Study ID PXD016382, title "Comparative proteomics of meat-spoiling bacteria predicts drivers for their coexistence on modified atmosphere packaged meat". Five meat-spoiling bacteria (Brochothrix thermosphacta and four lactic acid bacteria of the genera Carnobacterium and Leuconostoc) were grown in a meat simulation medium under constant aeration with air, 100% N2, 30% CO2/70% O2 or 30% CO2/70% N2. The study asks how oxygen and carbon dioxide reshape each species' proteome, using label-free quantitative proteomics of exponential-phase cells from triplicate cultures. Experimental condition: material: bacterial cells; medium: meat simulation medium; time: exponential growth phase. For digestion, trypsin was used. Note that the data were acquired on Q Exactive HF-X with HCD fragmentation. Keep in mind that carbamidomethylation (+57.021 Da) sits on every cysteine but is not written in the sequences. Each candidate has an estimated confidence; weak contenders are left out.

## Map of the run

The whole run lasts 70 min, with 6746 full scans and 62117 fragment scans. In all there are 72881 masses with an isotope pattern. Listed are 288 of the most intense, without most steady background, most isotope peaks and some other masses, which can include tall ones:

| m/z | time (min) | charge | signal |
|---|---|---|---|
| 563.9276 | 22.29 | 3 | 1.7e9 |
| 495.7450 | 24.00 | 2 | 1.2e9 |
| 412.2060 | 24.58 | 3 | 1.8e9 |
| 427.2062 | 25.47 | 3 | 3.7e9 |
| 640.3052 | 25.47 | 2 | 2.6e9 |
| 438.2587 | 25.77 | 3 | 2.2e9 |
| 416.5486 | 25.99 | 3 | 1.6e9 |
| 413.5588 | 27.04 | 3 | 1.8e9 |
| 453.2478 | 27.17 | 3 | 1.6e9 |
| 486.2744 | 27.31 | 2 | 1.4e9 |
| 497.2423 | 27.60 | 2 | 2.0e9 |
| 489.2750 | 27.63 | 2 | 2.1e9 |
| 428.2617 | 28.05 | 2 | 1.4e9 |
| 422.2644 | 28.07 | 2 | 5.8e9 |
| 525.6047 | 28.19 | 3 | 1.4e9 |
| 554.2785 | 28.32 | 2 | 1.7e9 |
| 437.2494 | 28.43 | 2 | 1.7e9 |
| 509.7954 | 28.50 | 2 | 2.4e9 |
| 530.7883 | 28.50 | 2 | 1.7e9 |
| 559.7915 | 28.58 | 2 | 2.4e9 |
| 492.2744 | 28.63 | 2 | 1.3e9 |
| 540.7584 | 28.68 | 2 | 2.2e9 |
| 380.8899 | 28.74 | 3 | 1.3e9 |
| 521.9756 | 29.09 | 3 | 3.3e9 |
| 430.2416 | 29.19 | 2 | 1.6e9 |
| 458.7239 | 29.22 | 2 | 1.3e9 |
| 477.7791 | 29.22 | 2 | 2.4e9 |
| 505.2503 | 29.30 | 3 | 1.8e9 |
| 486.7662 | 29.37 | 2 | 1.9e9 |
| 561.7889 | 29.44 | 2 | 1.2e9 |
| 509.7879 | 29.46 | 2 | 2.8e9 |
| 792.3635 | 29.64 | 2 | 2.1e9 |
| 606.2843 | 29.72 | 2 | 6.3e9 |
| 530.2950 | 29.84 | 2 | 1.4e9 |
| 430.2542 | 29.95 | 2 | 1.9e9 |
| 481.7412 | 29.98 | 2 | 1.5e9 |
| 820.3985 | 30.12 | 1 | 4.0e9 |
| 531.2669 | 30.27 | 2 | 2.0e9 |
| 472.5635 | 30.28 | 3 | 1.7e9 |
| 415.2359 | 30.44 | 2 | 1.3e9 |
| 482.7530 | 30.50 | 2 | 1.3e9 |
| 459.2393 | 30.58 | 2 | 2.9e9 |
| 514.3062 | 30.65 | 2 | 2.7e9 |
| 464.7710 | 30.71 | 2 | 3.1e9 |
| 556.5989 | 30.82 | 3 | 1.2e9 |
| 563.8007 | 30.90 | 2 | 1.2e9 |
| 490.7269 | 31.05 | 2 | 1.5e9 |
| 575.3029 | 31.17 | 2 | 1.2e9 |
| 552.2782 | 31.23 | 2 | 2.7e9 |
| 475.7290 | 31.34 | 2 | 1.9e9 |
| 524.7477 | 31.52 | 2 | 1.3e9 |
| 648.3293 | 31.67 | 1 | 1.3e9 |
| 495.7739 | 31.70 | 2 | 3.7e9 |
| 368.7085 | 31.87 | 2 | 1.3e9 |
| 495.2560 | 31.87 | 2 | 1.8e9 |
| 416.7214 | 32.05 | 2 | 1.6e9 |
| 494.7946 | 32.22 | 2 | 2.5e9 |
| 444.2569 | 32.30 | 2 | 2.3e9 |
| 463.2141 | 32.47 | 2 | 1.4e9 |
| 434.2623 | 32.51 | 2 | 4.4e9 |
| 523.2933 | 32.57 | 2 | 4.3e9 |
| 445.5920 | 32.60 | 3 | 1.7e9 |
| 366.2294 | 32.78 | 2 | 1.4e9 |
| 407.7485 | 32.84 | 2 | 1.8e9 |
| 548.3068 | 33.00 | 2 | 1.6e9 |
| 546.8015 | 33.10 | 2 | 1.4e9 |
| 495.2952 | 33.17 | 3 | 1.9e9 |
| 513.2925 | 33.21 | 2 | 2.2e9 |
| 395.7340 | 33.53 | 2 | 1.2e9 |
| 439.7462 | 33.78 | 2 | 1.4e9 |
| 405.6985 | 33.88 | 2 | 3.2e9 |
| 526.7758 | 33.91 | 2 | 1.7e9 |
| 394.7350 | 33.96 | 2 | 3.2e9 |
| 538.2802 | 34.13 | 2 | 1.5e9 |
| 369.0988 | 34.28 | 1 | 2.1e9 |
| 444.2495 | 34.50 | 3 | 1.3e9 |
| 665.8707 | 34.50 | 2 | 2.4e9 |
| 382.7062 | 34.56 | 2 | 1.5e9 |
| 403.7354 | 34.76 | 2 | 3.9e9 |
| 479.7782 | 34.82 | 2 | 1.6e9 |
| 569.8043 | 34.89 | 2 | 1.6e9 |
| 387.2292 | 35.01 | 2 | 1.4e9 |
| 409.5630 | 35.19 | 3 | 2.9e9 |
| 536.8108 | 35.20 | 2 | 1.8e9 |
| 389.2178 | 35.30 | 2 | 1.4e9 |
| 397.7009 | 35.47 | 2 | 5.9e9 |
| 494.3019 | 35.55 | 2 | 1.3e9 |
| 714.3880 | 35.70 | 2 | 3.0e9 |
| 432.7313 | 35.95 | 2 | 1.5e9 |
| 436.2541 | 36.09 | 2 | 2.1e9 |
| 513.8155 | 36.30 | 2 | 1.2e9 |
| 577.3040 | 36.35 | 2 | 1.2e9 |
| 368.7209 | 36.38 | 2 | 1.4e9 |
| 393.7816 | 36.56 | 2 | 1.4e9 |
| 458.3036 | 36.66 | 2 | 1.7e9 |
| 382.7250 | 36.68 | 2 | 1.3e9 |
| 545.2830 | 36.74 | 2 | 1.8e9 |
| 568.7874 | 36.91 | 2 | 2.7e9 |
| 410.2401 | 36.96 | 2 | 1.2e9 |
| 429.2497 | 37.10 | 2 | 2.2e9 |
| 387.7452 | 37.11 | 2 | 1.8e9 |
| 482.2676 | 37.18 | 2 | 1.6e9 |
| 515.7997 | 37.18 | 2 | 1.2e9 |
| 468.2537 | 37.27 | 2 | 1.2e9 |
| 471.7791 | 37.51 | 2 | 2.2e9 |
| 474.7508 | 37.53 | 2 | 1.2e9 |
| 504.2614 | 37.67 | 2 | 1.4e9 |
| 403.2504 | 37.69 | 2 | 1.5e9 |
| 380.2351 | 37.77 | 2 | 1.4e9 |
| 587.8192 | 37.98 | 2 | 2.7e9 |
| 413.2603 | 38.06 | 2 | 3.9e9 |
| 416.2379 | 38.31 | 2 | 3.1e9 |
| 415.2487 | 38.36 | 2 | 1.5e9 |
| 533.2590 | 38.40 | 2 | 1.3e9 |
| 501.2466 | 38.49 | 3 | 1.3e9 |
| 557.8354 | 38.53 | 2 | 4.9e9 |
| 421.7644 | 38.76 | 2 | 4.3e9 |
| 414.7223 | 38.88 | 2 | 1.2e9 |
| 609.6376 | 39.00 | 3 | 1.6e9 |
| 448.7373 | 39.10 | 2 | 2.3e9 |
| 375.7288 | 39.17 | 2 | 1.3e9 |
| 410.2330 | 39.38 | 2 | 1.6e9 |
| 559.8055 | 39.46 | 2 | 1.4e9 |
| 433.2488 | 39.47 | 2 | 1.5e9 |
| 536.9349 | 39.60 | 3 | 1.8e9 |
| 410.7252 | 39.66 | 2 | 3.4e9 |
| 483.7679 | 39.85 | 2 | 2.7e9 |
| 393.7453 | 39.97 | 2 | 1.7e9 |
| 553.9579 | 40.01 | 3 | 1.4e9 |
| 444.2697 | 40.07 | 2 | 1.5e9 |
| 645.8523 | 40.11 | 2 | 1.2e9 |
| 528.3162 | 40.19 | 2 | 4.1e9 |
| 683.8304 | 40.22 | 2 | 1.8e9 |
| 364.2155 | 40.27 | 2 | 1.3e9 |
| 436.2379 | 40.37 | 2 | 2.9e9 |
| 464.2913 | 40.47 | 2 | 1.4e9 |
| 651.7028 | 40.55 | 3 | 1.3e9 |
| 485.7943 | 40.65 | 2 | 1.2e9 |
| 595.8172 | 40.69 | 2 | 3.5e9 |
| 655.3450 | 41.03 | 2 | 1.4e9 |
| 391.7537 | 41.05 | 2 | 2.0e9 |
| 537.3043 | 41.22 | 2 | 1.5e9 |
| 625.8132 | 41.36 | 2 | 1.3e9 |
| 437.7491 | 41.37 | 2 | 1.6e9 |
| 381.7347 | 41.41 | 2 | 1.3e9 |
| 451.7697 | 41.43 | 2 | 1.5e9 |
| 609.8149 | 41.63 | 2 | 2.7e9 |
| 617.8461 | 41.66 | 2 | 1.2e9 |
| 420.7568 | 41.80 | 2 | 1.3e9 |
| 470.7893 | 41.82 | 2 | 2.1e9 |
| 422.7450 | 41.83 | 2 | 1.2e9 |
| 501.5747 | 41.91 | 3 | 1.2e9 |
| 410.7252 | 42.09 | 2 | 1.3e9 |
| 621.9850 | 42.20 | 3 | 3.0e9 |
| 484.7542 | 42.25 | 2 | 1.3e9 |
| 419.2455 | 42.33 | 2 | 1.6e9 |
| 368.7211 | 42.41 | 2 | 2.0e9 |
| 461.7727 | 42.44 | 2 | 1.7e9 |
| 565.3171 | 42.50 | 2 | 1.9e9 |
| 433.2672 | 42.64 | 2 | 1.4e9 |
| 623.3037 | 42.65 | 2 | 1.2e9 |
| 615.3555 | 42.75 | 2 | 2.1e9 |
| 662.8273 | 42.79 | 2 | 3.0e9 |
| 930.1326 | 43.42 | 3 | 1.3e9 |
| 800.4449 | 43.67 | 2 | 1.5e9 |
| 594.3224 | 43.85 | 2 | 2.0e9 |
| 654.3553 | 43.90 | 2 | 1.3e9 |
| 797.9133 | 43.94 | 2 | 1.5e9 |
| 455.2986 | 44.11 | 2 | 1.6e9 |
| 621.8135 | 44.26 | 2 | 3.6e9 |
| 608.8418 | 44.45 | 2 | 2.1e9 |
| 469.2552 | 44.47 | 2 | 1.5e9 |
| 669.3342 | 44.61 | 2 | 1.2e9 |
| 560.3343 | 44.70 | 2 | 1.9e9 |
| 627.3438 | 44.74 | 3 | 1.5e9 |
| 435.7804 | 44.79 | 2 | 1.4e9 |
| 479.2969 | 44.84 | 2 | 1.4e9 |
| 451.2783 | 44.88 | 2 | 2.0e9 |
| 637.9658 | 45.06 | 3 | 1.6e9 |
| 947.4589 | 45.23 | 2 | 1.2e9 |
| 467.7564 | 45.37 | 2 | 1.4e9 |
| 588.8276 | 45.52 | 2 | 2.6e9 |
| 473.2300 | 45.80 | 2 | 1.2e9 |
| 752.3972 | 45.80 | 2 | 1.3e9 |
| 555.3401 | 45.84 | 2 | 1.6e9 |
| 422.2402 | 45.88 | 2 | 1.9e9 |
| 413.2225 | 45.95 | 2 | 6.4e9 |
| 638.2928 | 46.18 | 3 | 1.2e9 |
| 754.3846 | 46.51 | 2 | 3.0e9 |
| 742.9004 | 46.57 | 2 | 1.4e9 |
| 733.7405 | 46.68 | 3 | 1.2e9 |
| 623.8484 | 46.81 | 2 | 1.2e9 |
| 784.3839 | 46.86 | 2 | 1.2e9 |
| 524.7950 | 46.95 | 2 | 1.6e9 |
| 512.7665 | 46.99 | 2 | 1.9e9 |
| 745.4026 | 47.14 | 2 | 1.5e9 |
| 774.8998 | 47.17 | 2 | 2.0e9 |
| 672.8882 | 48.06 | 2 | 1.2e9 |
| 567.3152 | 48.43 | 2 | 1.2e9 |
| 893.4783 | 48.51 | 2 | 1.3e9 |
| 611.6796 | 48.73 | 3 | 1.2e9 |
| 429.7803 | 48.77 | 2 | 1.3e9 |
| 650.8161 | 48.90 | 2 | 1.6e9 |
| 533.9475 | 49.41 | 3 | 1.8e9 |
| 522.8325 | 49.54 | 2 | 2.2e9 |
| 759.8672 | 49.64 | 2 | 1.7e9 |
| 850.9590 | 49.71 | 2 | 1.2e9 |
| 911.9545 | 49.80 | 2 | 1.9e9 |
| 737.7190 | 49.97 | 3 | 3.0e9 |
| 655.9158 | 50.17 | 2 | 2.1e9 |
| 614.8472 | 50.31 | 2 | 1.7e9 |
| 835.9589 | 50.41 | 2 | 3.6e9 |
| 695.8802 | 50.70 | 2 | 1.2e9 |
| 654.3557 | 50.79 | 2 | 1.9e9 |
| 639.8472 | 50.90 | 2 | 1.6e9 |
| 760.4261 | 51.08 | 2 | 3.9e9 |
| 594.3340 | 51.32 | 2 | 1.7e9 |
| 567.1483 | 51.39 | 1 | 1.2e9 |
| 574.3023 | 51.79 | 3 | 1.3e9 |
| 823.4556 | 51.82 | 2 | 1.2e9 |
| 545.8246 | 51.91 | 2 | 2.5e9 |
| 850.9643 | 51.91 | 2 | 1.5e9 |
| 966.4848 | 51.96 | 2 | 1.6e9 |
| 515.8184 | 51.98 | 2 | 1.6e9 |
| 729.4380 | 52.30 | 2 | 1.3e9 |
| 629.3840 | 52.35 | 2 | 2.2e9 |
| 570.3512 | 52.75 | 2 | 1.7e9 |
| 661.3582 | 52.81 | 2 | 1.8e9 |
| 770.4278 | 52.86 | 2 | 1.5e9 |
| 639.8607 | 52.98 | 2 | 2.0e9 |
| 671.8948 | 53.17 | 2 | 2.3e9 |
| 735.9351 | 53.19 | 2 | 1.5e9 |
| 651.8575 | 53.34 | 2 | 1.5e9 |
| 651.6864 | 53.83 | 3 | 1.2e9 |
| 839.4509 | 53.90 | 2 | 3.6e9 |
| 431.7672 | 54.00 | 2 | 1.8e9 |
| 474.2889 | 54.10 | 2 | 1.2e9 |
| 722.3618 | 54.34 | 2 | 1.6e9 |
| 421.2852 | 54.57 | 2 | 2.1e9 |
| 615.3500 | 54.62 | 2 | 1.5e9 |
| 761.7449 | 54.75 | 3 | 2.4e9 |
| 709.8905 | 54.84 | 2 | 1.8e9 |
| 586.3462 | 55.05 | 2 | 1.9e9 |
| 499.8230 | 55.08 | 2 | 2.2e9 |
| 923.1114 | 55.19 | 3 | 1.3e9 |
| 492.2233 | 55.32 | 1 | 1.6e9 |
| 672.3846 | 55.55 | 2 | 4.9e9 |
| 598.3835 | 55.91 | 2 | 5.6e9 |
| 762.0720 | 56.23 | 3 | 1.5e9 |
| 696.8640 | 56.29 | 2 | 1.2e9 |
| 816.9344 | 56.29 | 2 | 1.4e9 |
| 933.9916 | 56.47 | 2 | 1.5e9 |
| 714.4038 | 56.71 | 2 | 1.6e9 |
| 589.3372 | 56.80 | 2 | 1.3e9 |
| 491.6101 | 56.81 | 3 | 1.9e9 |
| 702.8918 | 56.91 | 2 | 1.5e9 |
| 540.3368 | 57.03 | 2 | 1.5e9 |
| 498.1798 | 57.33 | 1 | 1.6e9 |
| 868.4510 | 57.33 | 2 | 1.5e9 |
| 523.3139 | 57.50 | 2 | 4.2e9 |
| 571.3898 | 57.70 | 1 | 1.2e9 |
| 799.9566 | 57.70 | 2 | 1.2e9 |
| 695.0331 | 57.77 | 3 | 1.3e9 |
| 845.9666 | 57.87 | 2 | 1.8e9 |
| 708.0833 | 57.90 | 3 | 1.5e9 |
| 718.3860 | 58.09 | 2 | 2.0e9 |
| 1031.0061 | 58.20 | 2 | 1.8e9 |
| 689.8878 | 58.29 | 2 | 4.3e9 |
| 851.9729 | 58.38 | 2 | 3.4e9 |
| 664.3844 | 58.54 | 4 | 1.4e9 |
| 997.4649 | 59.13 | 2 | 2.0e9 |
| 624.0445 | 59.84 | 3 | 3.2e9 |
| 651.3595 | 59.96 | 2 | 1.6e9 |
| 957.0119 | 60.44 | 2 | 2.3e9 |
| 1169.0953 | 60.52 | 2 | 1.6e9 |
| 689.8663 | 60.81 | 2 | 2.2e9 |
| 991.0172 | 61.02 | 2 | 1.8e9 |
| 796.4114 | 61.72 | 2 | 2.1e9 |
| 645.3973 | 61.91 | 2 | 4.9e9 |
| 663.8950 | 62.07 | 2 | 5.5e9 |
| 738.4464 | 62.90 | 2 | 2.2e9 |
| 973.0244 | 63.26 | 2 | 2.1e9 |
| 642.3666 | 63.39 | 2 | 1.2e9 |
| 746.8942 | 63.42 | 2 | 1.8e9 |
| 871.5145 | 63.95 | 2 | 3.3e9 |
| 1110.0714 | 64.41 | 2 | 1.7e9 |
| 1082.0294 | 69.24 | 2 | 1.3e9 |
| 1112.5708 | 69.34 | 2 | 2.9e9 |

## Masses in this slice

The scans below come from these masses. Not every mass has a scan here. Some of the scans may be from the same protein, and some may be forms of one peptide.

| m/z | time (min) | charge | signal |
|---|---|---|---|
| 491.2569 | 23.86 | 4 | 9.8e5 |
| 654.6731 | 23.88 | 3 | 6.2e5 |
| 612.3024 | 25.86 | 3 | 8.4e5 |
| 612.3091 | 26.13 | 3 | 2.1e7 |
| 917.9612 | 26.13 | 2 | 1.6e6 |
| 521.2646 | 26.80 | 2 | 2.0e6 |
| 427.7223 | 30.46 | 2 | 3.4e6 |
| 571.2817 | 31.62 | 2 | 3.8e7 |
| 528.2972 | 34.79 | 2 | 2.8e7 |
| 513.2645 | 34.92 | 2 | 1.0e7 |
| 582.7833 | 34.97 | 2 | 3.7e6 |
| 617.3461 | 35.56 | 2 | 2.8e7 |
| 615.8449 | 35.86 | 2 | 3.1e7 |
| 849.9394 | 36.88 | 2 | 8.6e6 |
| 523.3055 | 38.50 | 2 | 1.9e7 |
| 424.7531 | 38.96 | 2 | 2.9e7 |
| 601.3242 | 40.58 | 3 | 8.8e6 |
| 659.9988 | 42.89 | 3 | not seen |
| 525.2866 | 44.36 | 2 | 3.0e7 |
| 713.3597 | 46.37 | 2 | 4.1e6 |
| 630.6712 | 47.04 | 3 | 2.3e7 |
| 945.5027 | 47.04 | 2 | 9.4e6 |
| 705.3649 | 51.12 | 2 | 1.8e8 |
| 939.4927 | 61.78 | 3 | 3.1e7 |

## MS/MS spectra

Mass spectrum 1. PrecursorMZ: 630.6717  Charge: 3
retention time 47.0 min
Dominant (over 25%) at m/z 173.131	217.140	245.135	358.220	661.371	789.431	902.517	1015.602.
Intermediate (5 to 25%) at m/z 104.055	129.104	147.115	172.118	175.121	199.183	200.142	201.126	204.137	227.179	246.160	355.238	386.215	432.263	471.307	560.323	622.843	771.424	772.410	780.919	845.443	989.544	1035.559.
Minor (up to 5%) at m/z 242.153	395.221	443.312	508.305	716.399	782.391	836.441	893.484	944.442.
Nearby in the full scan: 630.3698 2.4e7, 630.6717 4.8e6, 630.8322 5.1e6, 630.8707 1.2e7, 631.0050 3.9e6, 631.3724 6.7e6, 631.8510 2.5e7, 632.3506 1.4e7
Peptide matches:
#1 SLEETVELGKNEIETAK (confidence 0.90)
Assignments:
129.104	y1-H2O
147.115	y1
173.131	a2
200.142	y2-H2O
201.126	b2
716.399	y13²⁺
772.410	y14-NH3²⁺
780.919	y14²⁺
836.441	y15-H2O²⁺
845.443	y15²⁺
989.544	y9
Another precursor seems to contribute: MILLQTQSVAR/2 at m/z 630.37, with y1 175.121, b2 245.135, y2 246.160, b3 358.220, y4 432.263, b4 471.307, y5 560.323, y6 661.371, y7 789.431, y8 902.517, y9 1015.602

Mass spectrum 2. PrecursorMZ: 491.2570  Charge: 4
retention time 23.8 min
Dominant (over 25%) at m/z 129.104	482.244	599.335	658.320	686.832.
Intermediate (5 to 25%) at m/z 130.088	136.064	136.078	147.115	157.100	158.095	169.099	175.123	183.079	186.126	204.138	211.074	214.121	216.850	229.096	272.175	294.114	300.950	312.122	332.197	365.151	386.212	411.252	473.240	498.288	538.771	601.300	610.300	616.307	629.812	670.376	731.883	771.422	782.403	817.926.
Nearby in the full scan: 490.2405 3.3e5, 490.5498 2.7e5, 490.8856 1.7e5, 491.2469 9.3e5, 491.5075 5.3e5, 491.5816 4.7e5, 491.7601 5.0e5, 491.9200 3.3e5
Peptide matches:
#1 VNNATTEEKESLNQEKK (confidence 0.90)
Assignments:
129.104	y1-H2O
130.088	y1-NH3
147.115	y1
186.126	a2
214.121	b2
482.244	b5-H2O
601.300	b6
731.883	y12²⁺
782.403	y13²⁺
817.926	y14²⁺

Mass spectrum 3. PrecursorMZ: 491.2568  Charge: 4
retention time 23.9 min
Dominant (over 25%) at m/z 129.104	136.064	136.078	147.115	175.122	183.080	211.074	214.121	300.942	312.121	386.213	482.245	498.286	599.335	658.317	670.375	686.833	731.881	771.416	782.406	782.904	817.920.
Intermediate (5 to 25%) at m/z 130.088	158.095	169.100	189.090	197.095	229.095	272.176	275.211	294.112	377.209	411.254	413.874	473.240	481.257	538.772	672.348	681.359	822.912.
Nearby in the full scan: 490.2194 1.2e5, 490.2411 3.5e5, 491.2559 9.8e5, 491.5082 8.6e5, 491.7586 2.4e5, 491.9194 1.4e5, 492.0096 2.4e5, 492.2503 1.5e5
Same precursor as scan 2 and at about the same time. Recurring here: that scan's b2, y1, y12²⁺, y13²⁺ and y14²⁺.
Peptide matches:
#1 VNNATTEEKESLNQEKK (confidence 0.90)
Assignments:
129.104	y1-H2O
130.088	y1-NH3
147.115	y1
197.095	b2-NH3
214.121	b2
275.211	y2
482.245	b5-H2O
672.348	y11-H2O²⁺
681.359	y11²⁺
731.881	y12²⁺
782.406	y13²⁺
782.904	y13²⁺+i
817.920	y14²⁺

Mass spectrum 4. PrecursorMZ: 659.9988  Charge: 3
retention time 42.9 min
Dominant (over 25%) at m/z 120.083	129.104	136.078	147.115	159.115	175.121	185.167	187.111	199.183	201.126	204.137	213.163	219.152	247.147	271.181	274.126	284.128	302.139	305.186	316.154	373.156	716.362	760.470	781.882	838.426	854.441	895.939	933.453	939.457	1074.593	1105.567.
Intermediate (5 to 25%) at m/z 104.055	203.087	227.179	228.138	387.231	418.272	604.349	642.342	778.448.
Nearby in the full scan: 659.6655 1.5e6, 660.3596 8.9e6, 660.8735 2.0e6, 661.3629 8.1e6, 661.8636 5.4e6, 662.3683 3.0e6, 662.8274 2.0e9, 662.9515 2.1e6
Peptide matches:
#1 VSDLMSSSTSKGESYLTGK isolated at M+1 (confidence 0.99)
Assignments:
104.055	immonium M
129.104	y1-H2O
136.078	immonium Y
147.115	y1
159.115	a2
187.111	b2
201.126	y4-NH3²⁺
204.137	y2
284.128	b3-H2O
302.139	b3
305.186	y3
316.154	int SDL
418.272	y4
716.362	y14²⁺
781.882	y15²⁺
838.426	y16²⁺
854.441	y8
895.939	y17²⁺
939.457	y18²⁺

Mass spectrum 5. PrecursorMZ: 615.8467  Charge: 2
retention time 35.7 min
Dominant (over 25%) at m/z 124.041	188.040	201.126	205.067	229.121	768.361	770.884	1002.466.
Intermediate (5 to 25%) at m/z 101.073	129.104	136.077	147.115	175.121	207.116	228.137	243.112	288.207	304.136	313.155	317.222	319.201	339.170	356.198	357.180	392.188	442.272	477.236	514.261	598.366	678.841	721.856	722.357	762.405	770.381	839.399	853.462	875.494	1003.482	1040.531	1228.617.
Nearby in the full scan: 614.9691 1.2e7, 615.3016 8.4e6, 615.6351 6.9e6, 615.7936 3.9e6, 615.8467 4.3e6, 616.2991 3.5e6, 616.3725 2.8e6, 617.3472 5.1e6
Peptide matches:
#1 LNQLNESIATK (confidence 0.90)
Assignments:
101.073	immonium Q
129.104	y1-H2O
147.115	y1
228.137	b2
319.201	y3
339.170	b3-NH3
356.198	b3
762.405	y7
875.494	y8

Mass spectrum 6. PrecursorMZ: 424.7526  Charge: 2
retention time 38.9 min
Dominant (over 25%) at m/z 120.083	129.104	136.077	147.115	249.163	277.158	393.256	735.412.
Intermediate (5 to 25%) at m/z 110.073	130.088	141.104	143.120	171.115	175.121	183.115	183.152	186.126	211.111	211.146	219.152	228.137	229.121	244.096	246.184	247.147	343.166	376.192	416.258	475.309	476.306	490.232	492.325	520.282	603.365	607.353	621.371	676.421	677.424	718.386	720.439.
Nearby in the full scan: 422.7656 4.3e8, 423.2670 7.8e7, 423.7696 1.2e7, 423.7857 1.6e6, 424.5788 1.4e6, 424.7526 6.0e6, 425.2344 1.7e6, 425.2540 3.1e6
Peptide matches:
#1 INEVFVK (confidence 0.99)
Assignments:
120.083	immonium F
129.104	y1-H2O
130.088	y1-NH3
147.115	y1
211.111	b2-NH3
228.137	b2
246.184	y2
343.166	int NEV
376.192	int EVF
393.256	y3
492.325	y4
621.371	y5
718.386	y6-NH3
735.412	y6

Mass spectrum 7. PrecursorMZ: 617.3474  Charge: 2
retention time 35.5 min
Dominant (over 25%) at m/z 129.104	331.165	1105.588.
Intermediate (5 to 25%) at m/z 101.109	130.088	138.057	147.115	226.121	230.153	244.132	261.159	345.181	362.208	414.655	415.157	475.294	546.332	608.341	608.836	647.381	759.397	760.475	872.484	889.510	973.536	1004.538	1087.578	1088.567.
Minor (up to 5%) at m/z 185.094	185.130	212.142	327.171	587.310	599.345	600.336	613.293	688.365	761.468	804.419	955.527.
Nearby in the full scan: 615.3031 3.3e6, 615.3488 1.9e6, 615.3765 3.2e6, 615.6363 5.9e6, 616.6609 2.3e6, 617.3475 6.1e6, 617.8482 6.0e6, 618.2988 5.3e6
Peptide matches:
#1 KTDELTALTNK (confidence 0.99)
Assignments:
101.109	a1
129.104	y1-H2O
130.088	y1-NH3
147.115	y1
185.130	int AL
212.142	b2-H2O
230.153	b2
244.132	y2-NH3
261.159	y2
327.171	b3-H2O
345.181	b3
362.208	y3
475.294	y4
546.332	y5
587.310	b5
608.341	precursor-H2O²⁺
608.836	precursor-NH3²⁺
647.381	y6
688.365	b6
759.397	b7
872.484	b8
889.510	y8
955.527	b9-H2O
973.536	b9
1004.538	y9
1087.578	b10
1088.567	y10-NH3
1105.588	y10

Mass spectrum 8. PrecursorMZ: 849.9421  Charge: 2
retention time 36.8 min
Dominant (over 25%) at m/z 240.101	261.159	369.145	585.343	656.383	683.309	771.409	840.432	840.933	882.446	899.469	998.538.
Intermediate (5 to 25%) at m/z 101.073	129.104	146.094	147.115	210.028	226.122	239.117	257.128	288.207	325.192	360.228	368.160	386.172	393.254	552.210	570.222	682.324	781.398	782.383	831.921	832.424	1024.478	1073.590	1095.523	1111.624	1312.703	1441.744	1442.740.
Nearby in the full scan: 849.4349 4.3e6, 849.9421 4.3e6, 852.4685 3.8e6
Peptide matches:
#1 QQESNLVQDAPQVNK isolated at M+1 (confidence 0.99)
Assignments:
101.073	a1
129.104	y1-H2O
147.115	y1
226.122	int PQ
239.117	b2-H2O
240.101	b2-NH3
257.128	b2
261.159	y2
325.192	int PQV
360.228	y3
368.160	b3-H2O
369.145	b3-NH3
386.172	b3
570.222	b5-NH3
585.343	y5
656.383	y6
682.324	b6-H2O
683.309	b6-NH3
771.409	y7
781.398	b7-H2O
782.383	b7-NH3
840.432	precursor-H2O²⁺
840.933	precursor-H2O²⁺+i
882.446	y8-NH3
899.469	y8
998.538	y9
1024.478	b9-H2O
1095.523	b10-H2O
1111.624	y10
1312.703	y12
1441.744	y13
1442.740	y13+i

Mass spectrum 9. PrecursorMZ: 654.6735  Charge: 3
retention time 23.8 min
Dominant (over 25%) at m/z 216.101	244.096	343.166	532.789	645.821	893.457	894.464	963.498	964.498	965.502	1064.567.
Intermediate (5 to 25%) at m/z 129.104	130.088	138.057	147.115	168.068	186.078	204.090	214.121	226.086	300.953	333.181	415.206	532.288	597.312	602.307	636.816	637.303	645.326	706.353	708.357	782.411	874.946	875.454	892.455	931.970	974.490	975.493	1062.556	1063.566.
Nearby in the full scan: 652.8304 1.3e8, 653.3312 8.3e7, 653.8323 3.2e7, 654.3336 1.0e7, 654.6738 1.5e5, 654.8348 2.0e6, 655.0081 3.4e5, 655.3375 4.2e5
The same neutral mass as scan 2, at another charge and at about the same time. Recurring here: that scan's b2, y1 and y13²⁺.
Peptide matches:
#1 VNNATTEEKESLNQEKK (confidence 0.90)
Assignments:
129.104	y1-H2O
130.088	y1-NH3
147.115	y1
214.121	b2
782.411	y13²⁺
874.946	y15²⁺
875.454	y15²⁺+i
931.970	y16²⁺

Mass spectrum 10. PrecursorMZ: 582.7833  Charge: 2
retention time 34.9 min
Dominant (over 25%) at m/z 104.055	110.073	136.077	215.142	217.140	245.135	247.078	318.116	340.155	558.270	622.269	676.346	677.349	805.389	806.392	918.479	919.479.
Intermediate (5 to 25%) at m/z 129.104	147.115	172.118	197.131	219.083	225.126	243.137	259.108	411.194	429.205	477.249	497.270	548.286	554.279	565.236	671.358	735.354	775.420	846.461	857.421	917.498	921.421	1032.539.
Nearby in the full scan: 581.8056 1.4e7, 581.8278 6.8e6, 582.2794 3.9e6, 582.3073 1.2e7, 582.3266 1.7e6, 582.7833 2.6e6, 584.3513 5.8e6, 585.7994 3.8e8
Peptide matches: no reliable match

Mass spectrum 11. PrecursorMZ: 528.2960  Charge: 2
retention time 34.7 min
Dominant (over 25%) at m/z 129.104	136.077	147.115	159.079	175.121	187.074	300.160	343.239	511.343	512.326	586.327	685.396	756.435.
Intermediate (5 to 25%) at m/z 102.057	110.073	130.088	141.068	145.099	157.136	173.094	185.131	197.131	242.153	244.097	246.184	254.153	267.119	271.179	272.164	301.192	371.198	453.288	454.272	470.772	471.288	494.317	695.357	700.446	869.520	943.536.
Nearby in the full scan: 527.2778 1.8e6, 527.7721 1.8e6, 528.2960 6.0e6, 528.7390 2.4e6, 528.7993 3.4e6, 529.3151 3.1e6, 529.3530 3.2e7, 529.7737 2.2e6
Peptide matches:
#1 GEIAVDQPVK (confidence 0.99)
Assignments:
102.057	immonium E
129.104	y1-H2O
130.088	y1-NH3
147.115	y1
157.136	int IA-CO
159.079	a2
185.131	int IA
187.074	b2
197.131	int PV
244.097	int DQ
246.184	y2
272.164	a3
300.160	b3
343.239	y3
371.198	b4
453.288	y4-H2O
454.272	y4-NH3
586.327	y5
685.396	y6
756.435	y7
869.520	y8

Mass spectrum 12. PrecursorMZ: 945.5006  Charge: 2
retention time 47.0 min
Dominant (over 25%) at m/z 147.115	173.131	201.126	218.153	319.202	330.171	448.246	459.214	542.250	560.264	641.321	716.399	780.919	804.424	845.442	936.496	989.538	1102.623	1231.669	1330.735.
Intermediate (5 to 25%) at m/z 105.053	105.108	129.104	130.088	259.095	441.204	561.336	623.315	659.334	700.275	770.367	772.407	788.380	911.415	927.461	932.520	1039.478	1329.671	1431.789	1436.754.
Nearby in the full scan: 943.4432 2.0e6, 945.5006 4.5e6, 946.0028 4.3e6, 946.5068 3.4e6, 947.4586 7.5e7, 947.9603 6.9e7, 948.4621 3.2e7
Same neutral mass as scan 1, in a different charge state and at about the same time. The peaks in common include scan 1's b2, y1, y9, y13²⁺, y14²⁺ and y15²⁺.
Peptide matches:
#1 SLEETVELGKNEIETAK (confidence 0.99)
Assignments:
129.104	y1-H2O
130.088	y1-NH3
147.115	y1
173.131	a2
201.126	b2
218.153	y2
259.095	int EE
319.202	y3
330.171	b3
441.204	b4-H2O
448.246	y4
459.214	b4
542.250	b5-H2O
560.264	b5
561.336	y5
641.321	b6-H2O
659.334	b6
716.399	y13²⁺
770.367	b7-H2O
772.407	y14-NH3²⁺
780.919	y14²⁺
788.380	b7
804.424	y7
845.442	y15²⁺
932.520	y8
936.496	precursor-H2O²⁺
989.538	y9
1102.623	y10
1231.669	y11
1329.671	b12
1330.735	y12
1431.789	y13

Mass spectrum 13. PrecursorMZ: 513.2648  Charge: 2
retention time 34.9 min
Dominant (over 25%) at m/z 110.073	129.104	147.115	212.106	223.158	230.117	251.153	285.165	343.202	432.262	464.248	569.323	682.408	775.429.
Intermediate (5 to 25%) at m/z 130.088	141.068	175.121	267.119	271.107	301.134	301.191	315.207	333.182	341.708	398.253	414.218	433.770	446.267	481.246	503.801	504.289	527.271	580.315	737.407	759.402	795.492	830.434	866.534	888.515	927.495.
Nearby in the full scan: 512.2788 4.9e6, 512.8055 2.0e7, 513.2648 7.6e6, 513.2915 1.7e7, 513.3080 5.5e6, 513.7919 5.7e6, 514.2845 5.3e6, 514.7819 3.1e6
Peptide matches:
#1 EGMKVPIHD (confidence 0.90)
Assignments:
110.073	immonium H
271.107	y2
481.246	y4
527.271	b5-H2O
580.315	y5
737.407	b7-H2O

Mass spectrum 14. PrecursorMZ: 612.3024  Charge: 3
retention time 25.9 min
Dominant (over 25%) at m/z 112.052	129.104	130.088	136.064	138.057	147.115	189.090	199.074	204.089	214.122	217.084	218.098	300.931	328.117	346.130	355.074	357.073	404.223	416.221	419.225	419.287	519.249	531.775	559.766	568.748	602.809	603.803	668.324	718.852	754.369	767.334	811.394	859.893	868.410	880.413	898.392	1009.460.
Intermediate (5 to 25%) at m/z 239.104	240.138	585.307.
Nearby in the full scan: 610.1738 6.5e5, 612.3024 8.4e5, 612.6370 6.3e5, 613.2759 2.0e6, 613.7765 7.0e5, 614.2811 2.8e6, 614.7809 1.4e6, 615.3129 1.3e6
Compared with scan 3, this peptide measures about 127.11 Da lighter. Shared peaks include scan 3's b2 and y1. Shifted by that mass, divided by the ion's charge: scan 3's y12²⁺ to 668.324 (y11²⁺ here), y13²⁺ to 718.852 (y12²⁺ here), y14²⁺ to 754.369 (y13²⁺ here).
Peptide matches:
#1 VNNATTEEKESLN[+0.9840]QEK (confidence 0.90)
Assignments:
129.104	y1-H2O
130.088	y1-NH3
147.115	y1
214.122	b2
404.223	y3
519.249	y4
668.324	y11²⁺
718.852	y12²⁺
754.369	y13²⁺
811.394	y14²⁺
859.893	y15-NH3²⁺
868.410	y15²⁺

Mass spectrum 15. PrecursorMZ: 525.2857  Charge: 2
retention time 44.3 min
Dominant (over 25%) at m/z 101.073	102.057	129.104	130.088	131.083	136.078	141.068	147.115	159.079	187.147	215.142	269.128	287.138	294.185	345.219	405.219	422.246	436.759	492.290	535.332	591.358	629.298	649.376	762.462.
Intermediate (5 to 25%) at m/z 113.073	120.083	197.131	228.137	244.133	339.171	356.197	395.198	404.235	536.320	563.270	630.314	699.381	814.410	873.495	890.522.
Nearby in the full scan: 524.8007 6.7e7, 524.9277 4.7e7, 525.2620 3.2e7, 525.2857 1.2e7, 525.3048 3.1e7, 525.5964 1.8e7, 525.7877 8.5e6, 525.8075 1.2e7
Peptide matches:
#1 EDTIVFPTK (confidence 0.99)
Assignments:
102.057	a1
120.083	immonium F
130.088	y1-NH3
147.115	y1
345.219	y3
492.290	y4
591.358	y5

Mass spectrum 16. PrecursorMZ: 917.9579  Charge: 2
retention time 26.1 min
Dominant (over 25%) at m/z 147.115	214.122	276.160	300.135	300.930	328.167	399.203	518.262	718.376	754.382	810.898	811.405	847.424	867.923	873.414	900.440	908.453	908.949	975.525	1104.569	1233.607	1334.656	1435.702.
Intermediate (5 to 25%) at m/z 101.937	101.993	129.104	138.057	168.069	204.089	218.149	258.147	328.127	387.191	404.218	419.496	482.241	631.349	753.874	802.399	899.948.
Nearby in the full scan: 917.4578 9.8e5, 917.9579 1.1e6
Peptide matches:
#1 VNNATTEEKESLNQEK isolated at M+1 (confidence 0.99)
Assignments:
129.104	y1-H2O
147.115	y1
214.122	b2
258.147	y2-H2O
276.160	y2
300.135	int NNA
328.167	b3
387.191	y3-NH3
399.203	b4
404.218	y3
482.241	b5-H2O
518.262	y4
631.349	y5
718.376	y6
753.874	y13²⁺
754.382	y13²⁺+i
802.399	y14-NH3²⁺
810.898	y14²⁺
811.405	y14²⁺+i
847.424	y7
867.923	y15²⁺
908.453	precursor-H2O²⁺
908.949	precursor-NH3²⁺
975.525	y8
1104.569	y9
1233.607	y10
1334.656	y11
1435.702	y12

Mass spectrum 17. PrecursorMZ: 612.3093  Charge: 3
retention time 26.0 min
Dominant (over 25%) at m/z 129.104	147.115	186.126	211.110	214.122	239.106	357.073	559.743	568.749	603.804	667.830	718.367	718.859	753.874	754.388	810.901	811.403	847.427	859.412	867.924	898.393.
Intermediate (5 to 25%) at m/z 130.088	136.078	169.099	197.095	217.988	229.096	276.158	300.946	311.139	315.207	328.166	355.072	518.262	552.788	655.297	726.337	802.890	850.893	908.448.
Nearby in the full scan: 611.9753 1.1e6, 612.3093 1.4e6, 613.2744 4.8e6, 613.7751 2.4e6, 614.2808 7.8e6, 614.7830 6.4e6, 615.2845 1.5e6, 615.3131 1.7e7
Peptide matches:
#1 VNNATTEEKESLNQEK isolated at M+1 (confidence 0.99)
Assignments:
129.104	y1-H2O
130.088	y1-NH3
147.115	y1
186.126	a2
197.095	b2-NH3
214.122	b2
229.096	int NN
276.158	y2
311.139	b3-NH3
328.166	b3
518.262	y4
552.788	y9²⁺
667.830	y11²⁺
718.367	y12²⁺
753.874	y13²⁺
810.901	y14²⁺
811.403	y14²⁺+i
847.427	y7
859.412	y15-NH3²⁺
867.924	y15²⁺

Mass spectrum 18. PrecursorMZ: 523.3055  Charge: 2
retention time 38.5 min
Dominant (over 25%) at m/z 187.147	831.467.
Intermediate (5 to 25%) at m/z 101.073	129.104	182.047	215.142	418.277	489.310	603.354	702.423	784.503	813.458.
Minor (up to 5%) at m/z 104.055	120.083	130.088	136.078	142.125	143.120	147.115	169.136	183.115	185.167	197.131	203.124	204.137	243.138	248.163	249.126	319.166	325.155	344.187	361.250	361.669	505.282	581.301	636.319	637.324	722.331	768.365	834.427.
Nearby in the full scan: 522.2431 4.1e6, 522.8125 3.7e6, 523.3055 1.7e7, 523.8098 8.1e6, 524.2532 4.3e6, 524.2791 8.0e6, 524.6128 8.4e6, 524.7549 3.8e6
Peptide matches:
#1 TIEVNAGLTK (confidence 0.99)
Assignments:
129.104	y1-H2O
130.088	y1-NH3
147.115	y1
187.147	a2
197.131	b2-H2O
215.142	b2
243.138	int IE
248.163	y2
344.187	b3
361.250	y3
489.310	y5
603.354	y6
702.423	y7
813.458	y8-H2O
831.467	y8

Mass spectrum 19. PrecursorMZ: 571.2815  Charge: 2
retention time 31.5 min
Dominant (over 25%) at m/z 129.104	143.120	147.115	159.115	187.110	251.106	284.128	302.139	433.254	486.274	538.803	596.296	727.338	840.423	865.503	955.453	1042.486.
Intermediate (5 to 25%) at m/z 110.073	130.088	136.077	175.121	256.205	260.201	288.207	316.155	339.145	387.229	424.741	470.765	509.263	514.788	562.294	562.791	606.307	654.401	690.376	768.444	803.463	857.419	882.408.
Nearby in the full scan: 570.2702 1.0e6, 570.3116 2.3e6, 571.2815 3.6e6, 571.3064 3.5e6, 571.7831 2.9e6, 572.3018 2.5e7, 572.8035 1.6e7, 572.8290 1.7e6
Peptide matches:
#1 VSDLMSSSTSK (confidence 0.99)
Assignments:
129.104	y1-H2O
130.088	y1-NH3
147.115	y1
159.115	a2
187.110	b2
284.128	b3-H2O
302.139	b3
316.155	int SDL
509.263	y5
596.296	y6
727.338	y7
840.423	y8
955.453	y9
1042.486	y10

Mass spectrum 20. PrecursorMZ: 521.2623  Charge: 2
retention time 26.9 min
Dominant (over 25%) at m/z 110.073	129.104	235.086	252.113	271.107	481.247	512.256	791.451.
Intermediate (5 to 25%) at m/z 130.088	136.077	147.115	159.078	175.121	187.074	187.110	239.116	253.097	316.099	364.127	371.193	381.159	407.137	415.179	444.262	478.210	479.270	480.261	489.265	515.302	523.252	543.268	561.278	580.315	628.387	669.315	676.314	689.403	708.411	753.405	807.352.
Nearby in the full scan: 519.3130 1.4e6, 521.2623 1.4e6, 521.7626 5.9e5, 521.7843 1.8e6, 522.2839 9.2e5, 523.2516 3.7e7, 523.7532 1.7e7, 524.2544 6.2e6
Compared with scan 13, the neutral mass is about 15.99 Da heavier. Recurring here: that scan's y2, y4 and y5.
Peptide matches:
#1 EGM[+15.9949]KVPIHD (confidence 0.99)
Assignments:
110.073	immonium H
159.078	a2
187.074	b2
253.097	y2-H2O
271.107	y2
316.099	b3-H2O
481.247	y4
489.265	precursor-CH4SO²⁺
512.256	precursor-H2O²⁺
543.268	b5-H2O
561.278	b5
580.315	y5
708.411	y6
753.405	b7-H2O
Another precursor seems to contribute: NHYLAPATR/2 at m/z 521.78, with y1 175.121, b2 252.113, b3 415.179, y4 444.262, y5 515.302, y6 628.387, y7 791.451

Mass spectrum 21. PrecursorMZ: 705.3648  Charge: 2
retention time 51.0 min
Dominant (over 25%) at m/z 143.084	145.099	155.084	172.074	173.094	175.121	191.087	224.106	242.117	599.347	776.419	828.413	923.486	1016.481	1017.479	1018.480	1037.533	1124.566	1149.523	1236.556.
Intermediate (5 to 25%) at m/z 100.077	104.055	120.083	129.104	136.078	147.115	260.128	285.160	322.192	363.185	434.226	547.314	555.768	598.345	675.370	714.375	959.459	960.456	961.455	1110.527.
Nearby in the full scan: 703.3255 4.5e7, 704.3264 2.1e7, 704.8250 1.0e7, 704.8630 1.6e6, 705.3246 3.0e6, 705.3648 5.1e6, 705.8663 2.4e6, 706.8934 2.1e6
Peptide matches:
#1 GNISNFTQLAGMR isolated at M+1 (confidence 0.90)
Assignments:
104.055	immonium M
120.083	immonium F
172.074	b2
175.121	y1
285.160	b3
363.185	y3
434.226	y4
547.314	y5
675.370	y6
776.419	y7
923.486	y8
1037.533	y9
1124.566	y10

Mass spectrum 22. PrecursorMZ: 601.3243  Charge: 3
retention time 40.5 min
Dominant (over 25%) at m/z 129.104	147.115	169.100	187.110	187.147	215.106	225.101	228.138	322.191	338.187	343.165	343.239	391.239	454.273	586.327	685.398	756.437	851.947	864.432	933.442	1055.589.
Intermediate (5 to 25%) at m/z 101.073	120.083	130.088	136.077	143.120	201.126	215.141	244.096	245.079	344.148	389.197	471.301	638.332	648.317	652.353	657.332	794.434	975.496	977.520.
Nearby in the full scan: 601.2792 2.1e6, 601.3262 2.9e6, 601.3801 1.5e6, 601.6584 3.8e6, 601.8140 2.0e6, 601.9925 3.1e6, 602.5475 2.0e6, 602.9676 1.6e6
Relative to scan 11, this peptide measures about 746.37 Da heavier. Shared peaks include scan 11's y1, y3, y5, y6 and y7. Moved by the same mass: that scan's b2 to 933.442 (b8 here).
Peptide matches:
#1 VDEFQKGEIAVDQPVK (confidence 0.99)
Assignments:
101.073	immonium Q
120.083	immonium F
129.104	y1-H2O
130.088	y1-NH3
147.115	y1
187.110	a2
215.106	b2
244.096	int DQ
245.079	int DE
343.165	int VDQ
343.239	y3
344.148	b3
454.273	y4-NH3
471.301	y4
586.327	y5
657.332	b12-H2O²⁺
685.398	y6
756.437	y7
794.434	y14²⁺
851.947	y15²⁺
933.442	b8
1055.589	y10

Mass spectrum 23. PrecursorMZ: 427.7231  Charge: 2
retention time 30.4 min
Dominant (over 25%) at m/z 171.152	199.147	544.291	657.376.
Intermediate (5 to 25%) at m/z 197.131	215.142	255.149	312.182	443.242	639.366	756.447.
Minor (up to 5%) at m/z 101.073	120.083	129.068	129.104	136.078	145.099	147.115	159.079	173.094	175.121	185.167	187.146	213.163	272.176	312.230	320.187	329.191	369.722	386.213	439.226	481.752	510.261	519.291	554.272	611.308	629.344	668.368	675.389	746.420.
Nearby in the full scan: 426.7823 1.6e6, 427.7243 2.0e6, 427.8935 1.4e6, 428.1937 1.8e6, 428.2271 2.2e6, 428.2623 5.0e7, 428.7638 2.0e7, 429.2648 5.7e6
Peptide matches:
#1 GESYLTGK (confidence 0.90)
Assignments:
136.078	immonium Y
147.115	y1
159.079	a2
668.368	y6

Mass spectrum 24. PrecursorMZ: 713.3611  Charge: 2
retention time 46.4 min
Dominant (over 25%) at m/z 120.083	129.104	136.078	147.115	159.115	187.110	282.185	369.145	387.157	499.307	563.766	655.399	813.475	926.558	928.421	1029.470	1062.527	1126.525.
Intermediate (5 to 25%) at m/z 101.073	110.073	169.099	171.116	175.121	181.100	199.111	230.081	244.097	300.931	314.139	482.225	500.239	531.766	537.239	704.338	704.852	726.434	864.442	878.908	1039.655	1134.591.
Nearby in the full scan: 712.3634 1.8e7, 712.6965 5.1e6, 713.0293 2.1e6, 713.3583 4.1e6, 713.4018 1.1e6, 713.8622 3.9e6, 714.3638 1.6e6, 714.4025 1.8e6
Peptide matches:
#1 VSLPTDYIM[+15.9949]NEK (confidence 0.99)
Assignments:
129.104	y1-H2O
136.078	immonium Y
147.115	y1
159.115	a2
169.099	b2-H2O
171.116	int PT-CO
181.100	int PT-H2O
187.110	b2
199.111	int PT
244.097	int NE
282.185	b3-H2O
314.139	int PTD
531.766	y9-CH4SO²⁺
537.239	y4
563.766	y9²⁺
704.852	precursor-NH3²⁺
928.421	y7
1029.470	y8
1062.527	y9-CH4SO
1126.525	y9
Another precursor seems to contribute: EEQLISAGVGPGIR/2 at m/z 713.40, with y1 175.121, b3 387.157, y5 499.307, b4 500.239, y7 655.399, y8 726.434, y9 813.475, y10 926.558

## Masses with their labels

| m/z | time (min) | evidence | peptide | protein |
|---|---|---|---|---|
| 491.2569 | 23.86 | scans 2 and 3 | VNNATTEEKESLNQEKK | Uncharacterized protein (A0A7Z8D0J4) |
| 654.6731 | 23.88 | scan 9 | VNNATTEEKESLNQEKK | Uncharacterized protein (A0A7Z8D0J4) |
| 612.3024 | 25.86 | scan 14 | VNNATTEEKESLN[+0.9840]QEK | Uncharacterized protein (A0A7Z8D0J4) |
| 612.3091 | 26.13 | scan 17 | VNNATTEEKESLNQEK isolated at M+1 | Uncharacterized protein (A0A7Z8D0J4) |
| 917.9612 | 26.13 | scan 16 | VNNATTEEKESLNQEK isolated at M+1 | Uncharacterized protein (A0A7Z8D0J4) |
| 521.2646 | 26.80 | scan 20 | EGM[+15.9949]KVPIHD | Uncharacterized protein (A0A7Z8D0J4) |
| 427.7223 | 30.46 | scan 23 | GESYLTGK | Uncharacterized protein (A0A7Z8D0J4) |
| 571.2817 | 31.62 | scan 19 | VSDLMSSSTSK | Uncharacterized protein (A0A7Z8D0J4) |
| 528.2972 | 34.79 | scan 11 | GEIAVDQPVK | Uncharacterized protein (A0A7Z8D0J4) |
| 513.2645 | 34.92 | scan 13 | EGMKVPIHD | Uncharacterized protein (A0A7Z8D0J4) |
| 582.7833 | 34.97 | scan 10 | unknown | - |
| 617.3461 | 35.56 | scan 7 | KTDELTALTNK | Uncharacterized protein (A0A7Z8D0J4) |
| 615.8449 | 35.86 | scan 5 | LNQLNESIATK | Uncharacterized protein (A0A7Z8D0J4) |
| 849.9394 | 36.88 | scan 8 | QQESNLVQDAPQVNK isolated at M+1 | Uncharacterized protein (A0A7Z8D0J4) |
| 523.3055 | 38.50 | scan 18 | TIEVNAGLTK | Uncharacterized protein (A0A7Z8D0J4) |
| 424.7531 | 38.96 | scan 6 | INEVFVK | Uncharacterized protein (A0A7Z8D0J4) |
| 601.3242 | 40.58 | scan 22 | VDEFQKGEIAVDQPVK | Uncharacterized protein (A0A7Z8D0J4) |
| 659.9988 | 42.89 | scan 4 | VSDLMSSSTSKGESYLTGK isolated at M+1 | Uncharacterized protein (A0A7Z8D0J4) |
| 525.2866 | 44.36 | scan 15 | EDTIVFPTK | Uncharacterized protein (A0A7Z8D0J4) |
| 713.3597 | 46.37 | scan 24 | VSLPTDYIM[+15.9949]NEK | Uncharacterized protein (A0A7Z8D0J4) |
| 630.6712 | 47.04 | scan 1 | SLEETVELGKNEIETAK | Uncharacterized protein (A0A7Z8D0J4) |
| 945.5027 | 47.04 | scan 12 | SLEETVELGKNEIETAK | Uncharacterized protein (A0A7Z8D0J4) |
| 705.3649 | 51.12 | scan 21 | GNISNFTQLAGMR isolated at M+1 | rpoC |
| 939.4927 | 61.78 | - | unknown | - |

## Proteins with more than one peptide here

- Scans 1, 2, 3, 4, 5, 6, 7, 8, 9, 11, 12, 13, 14, 15, 16, 17, 18, 19, 20, 22, 23 and 24: 16 peptides of Uncharacterized protein (CKN69_01245, A0A7Z8D0J4). These scans cover residues 33-66, 84-90, 127-137, 144-188, 261-276, 341-352, 381-399 and 403-411 of its 411 residues.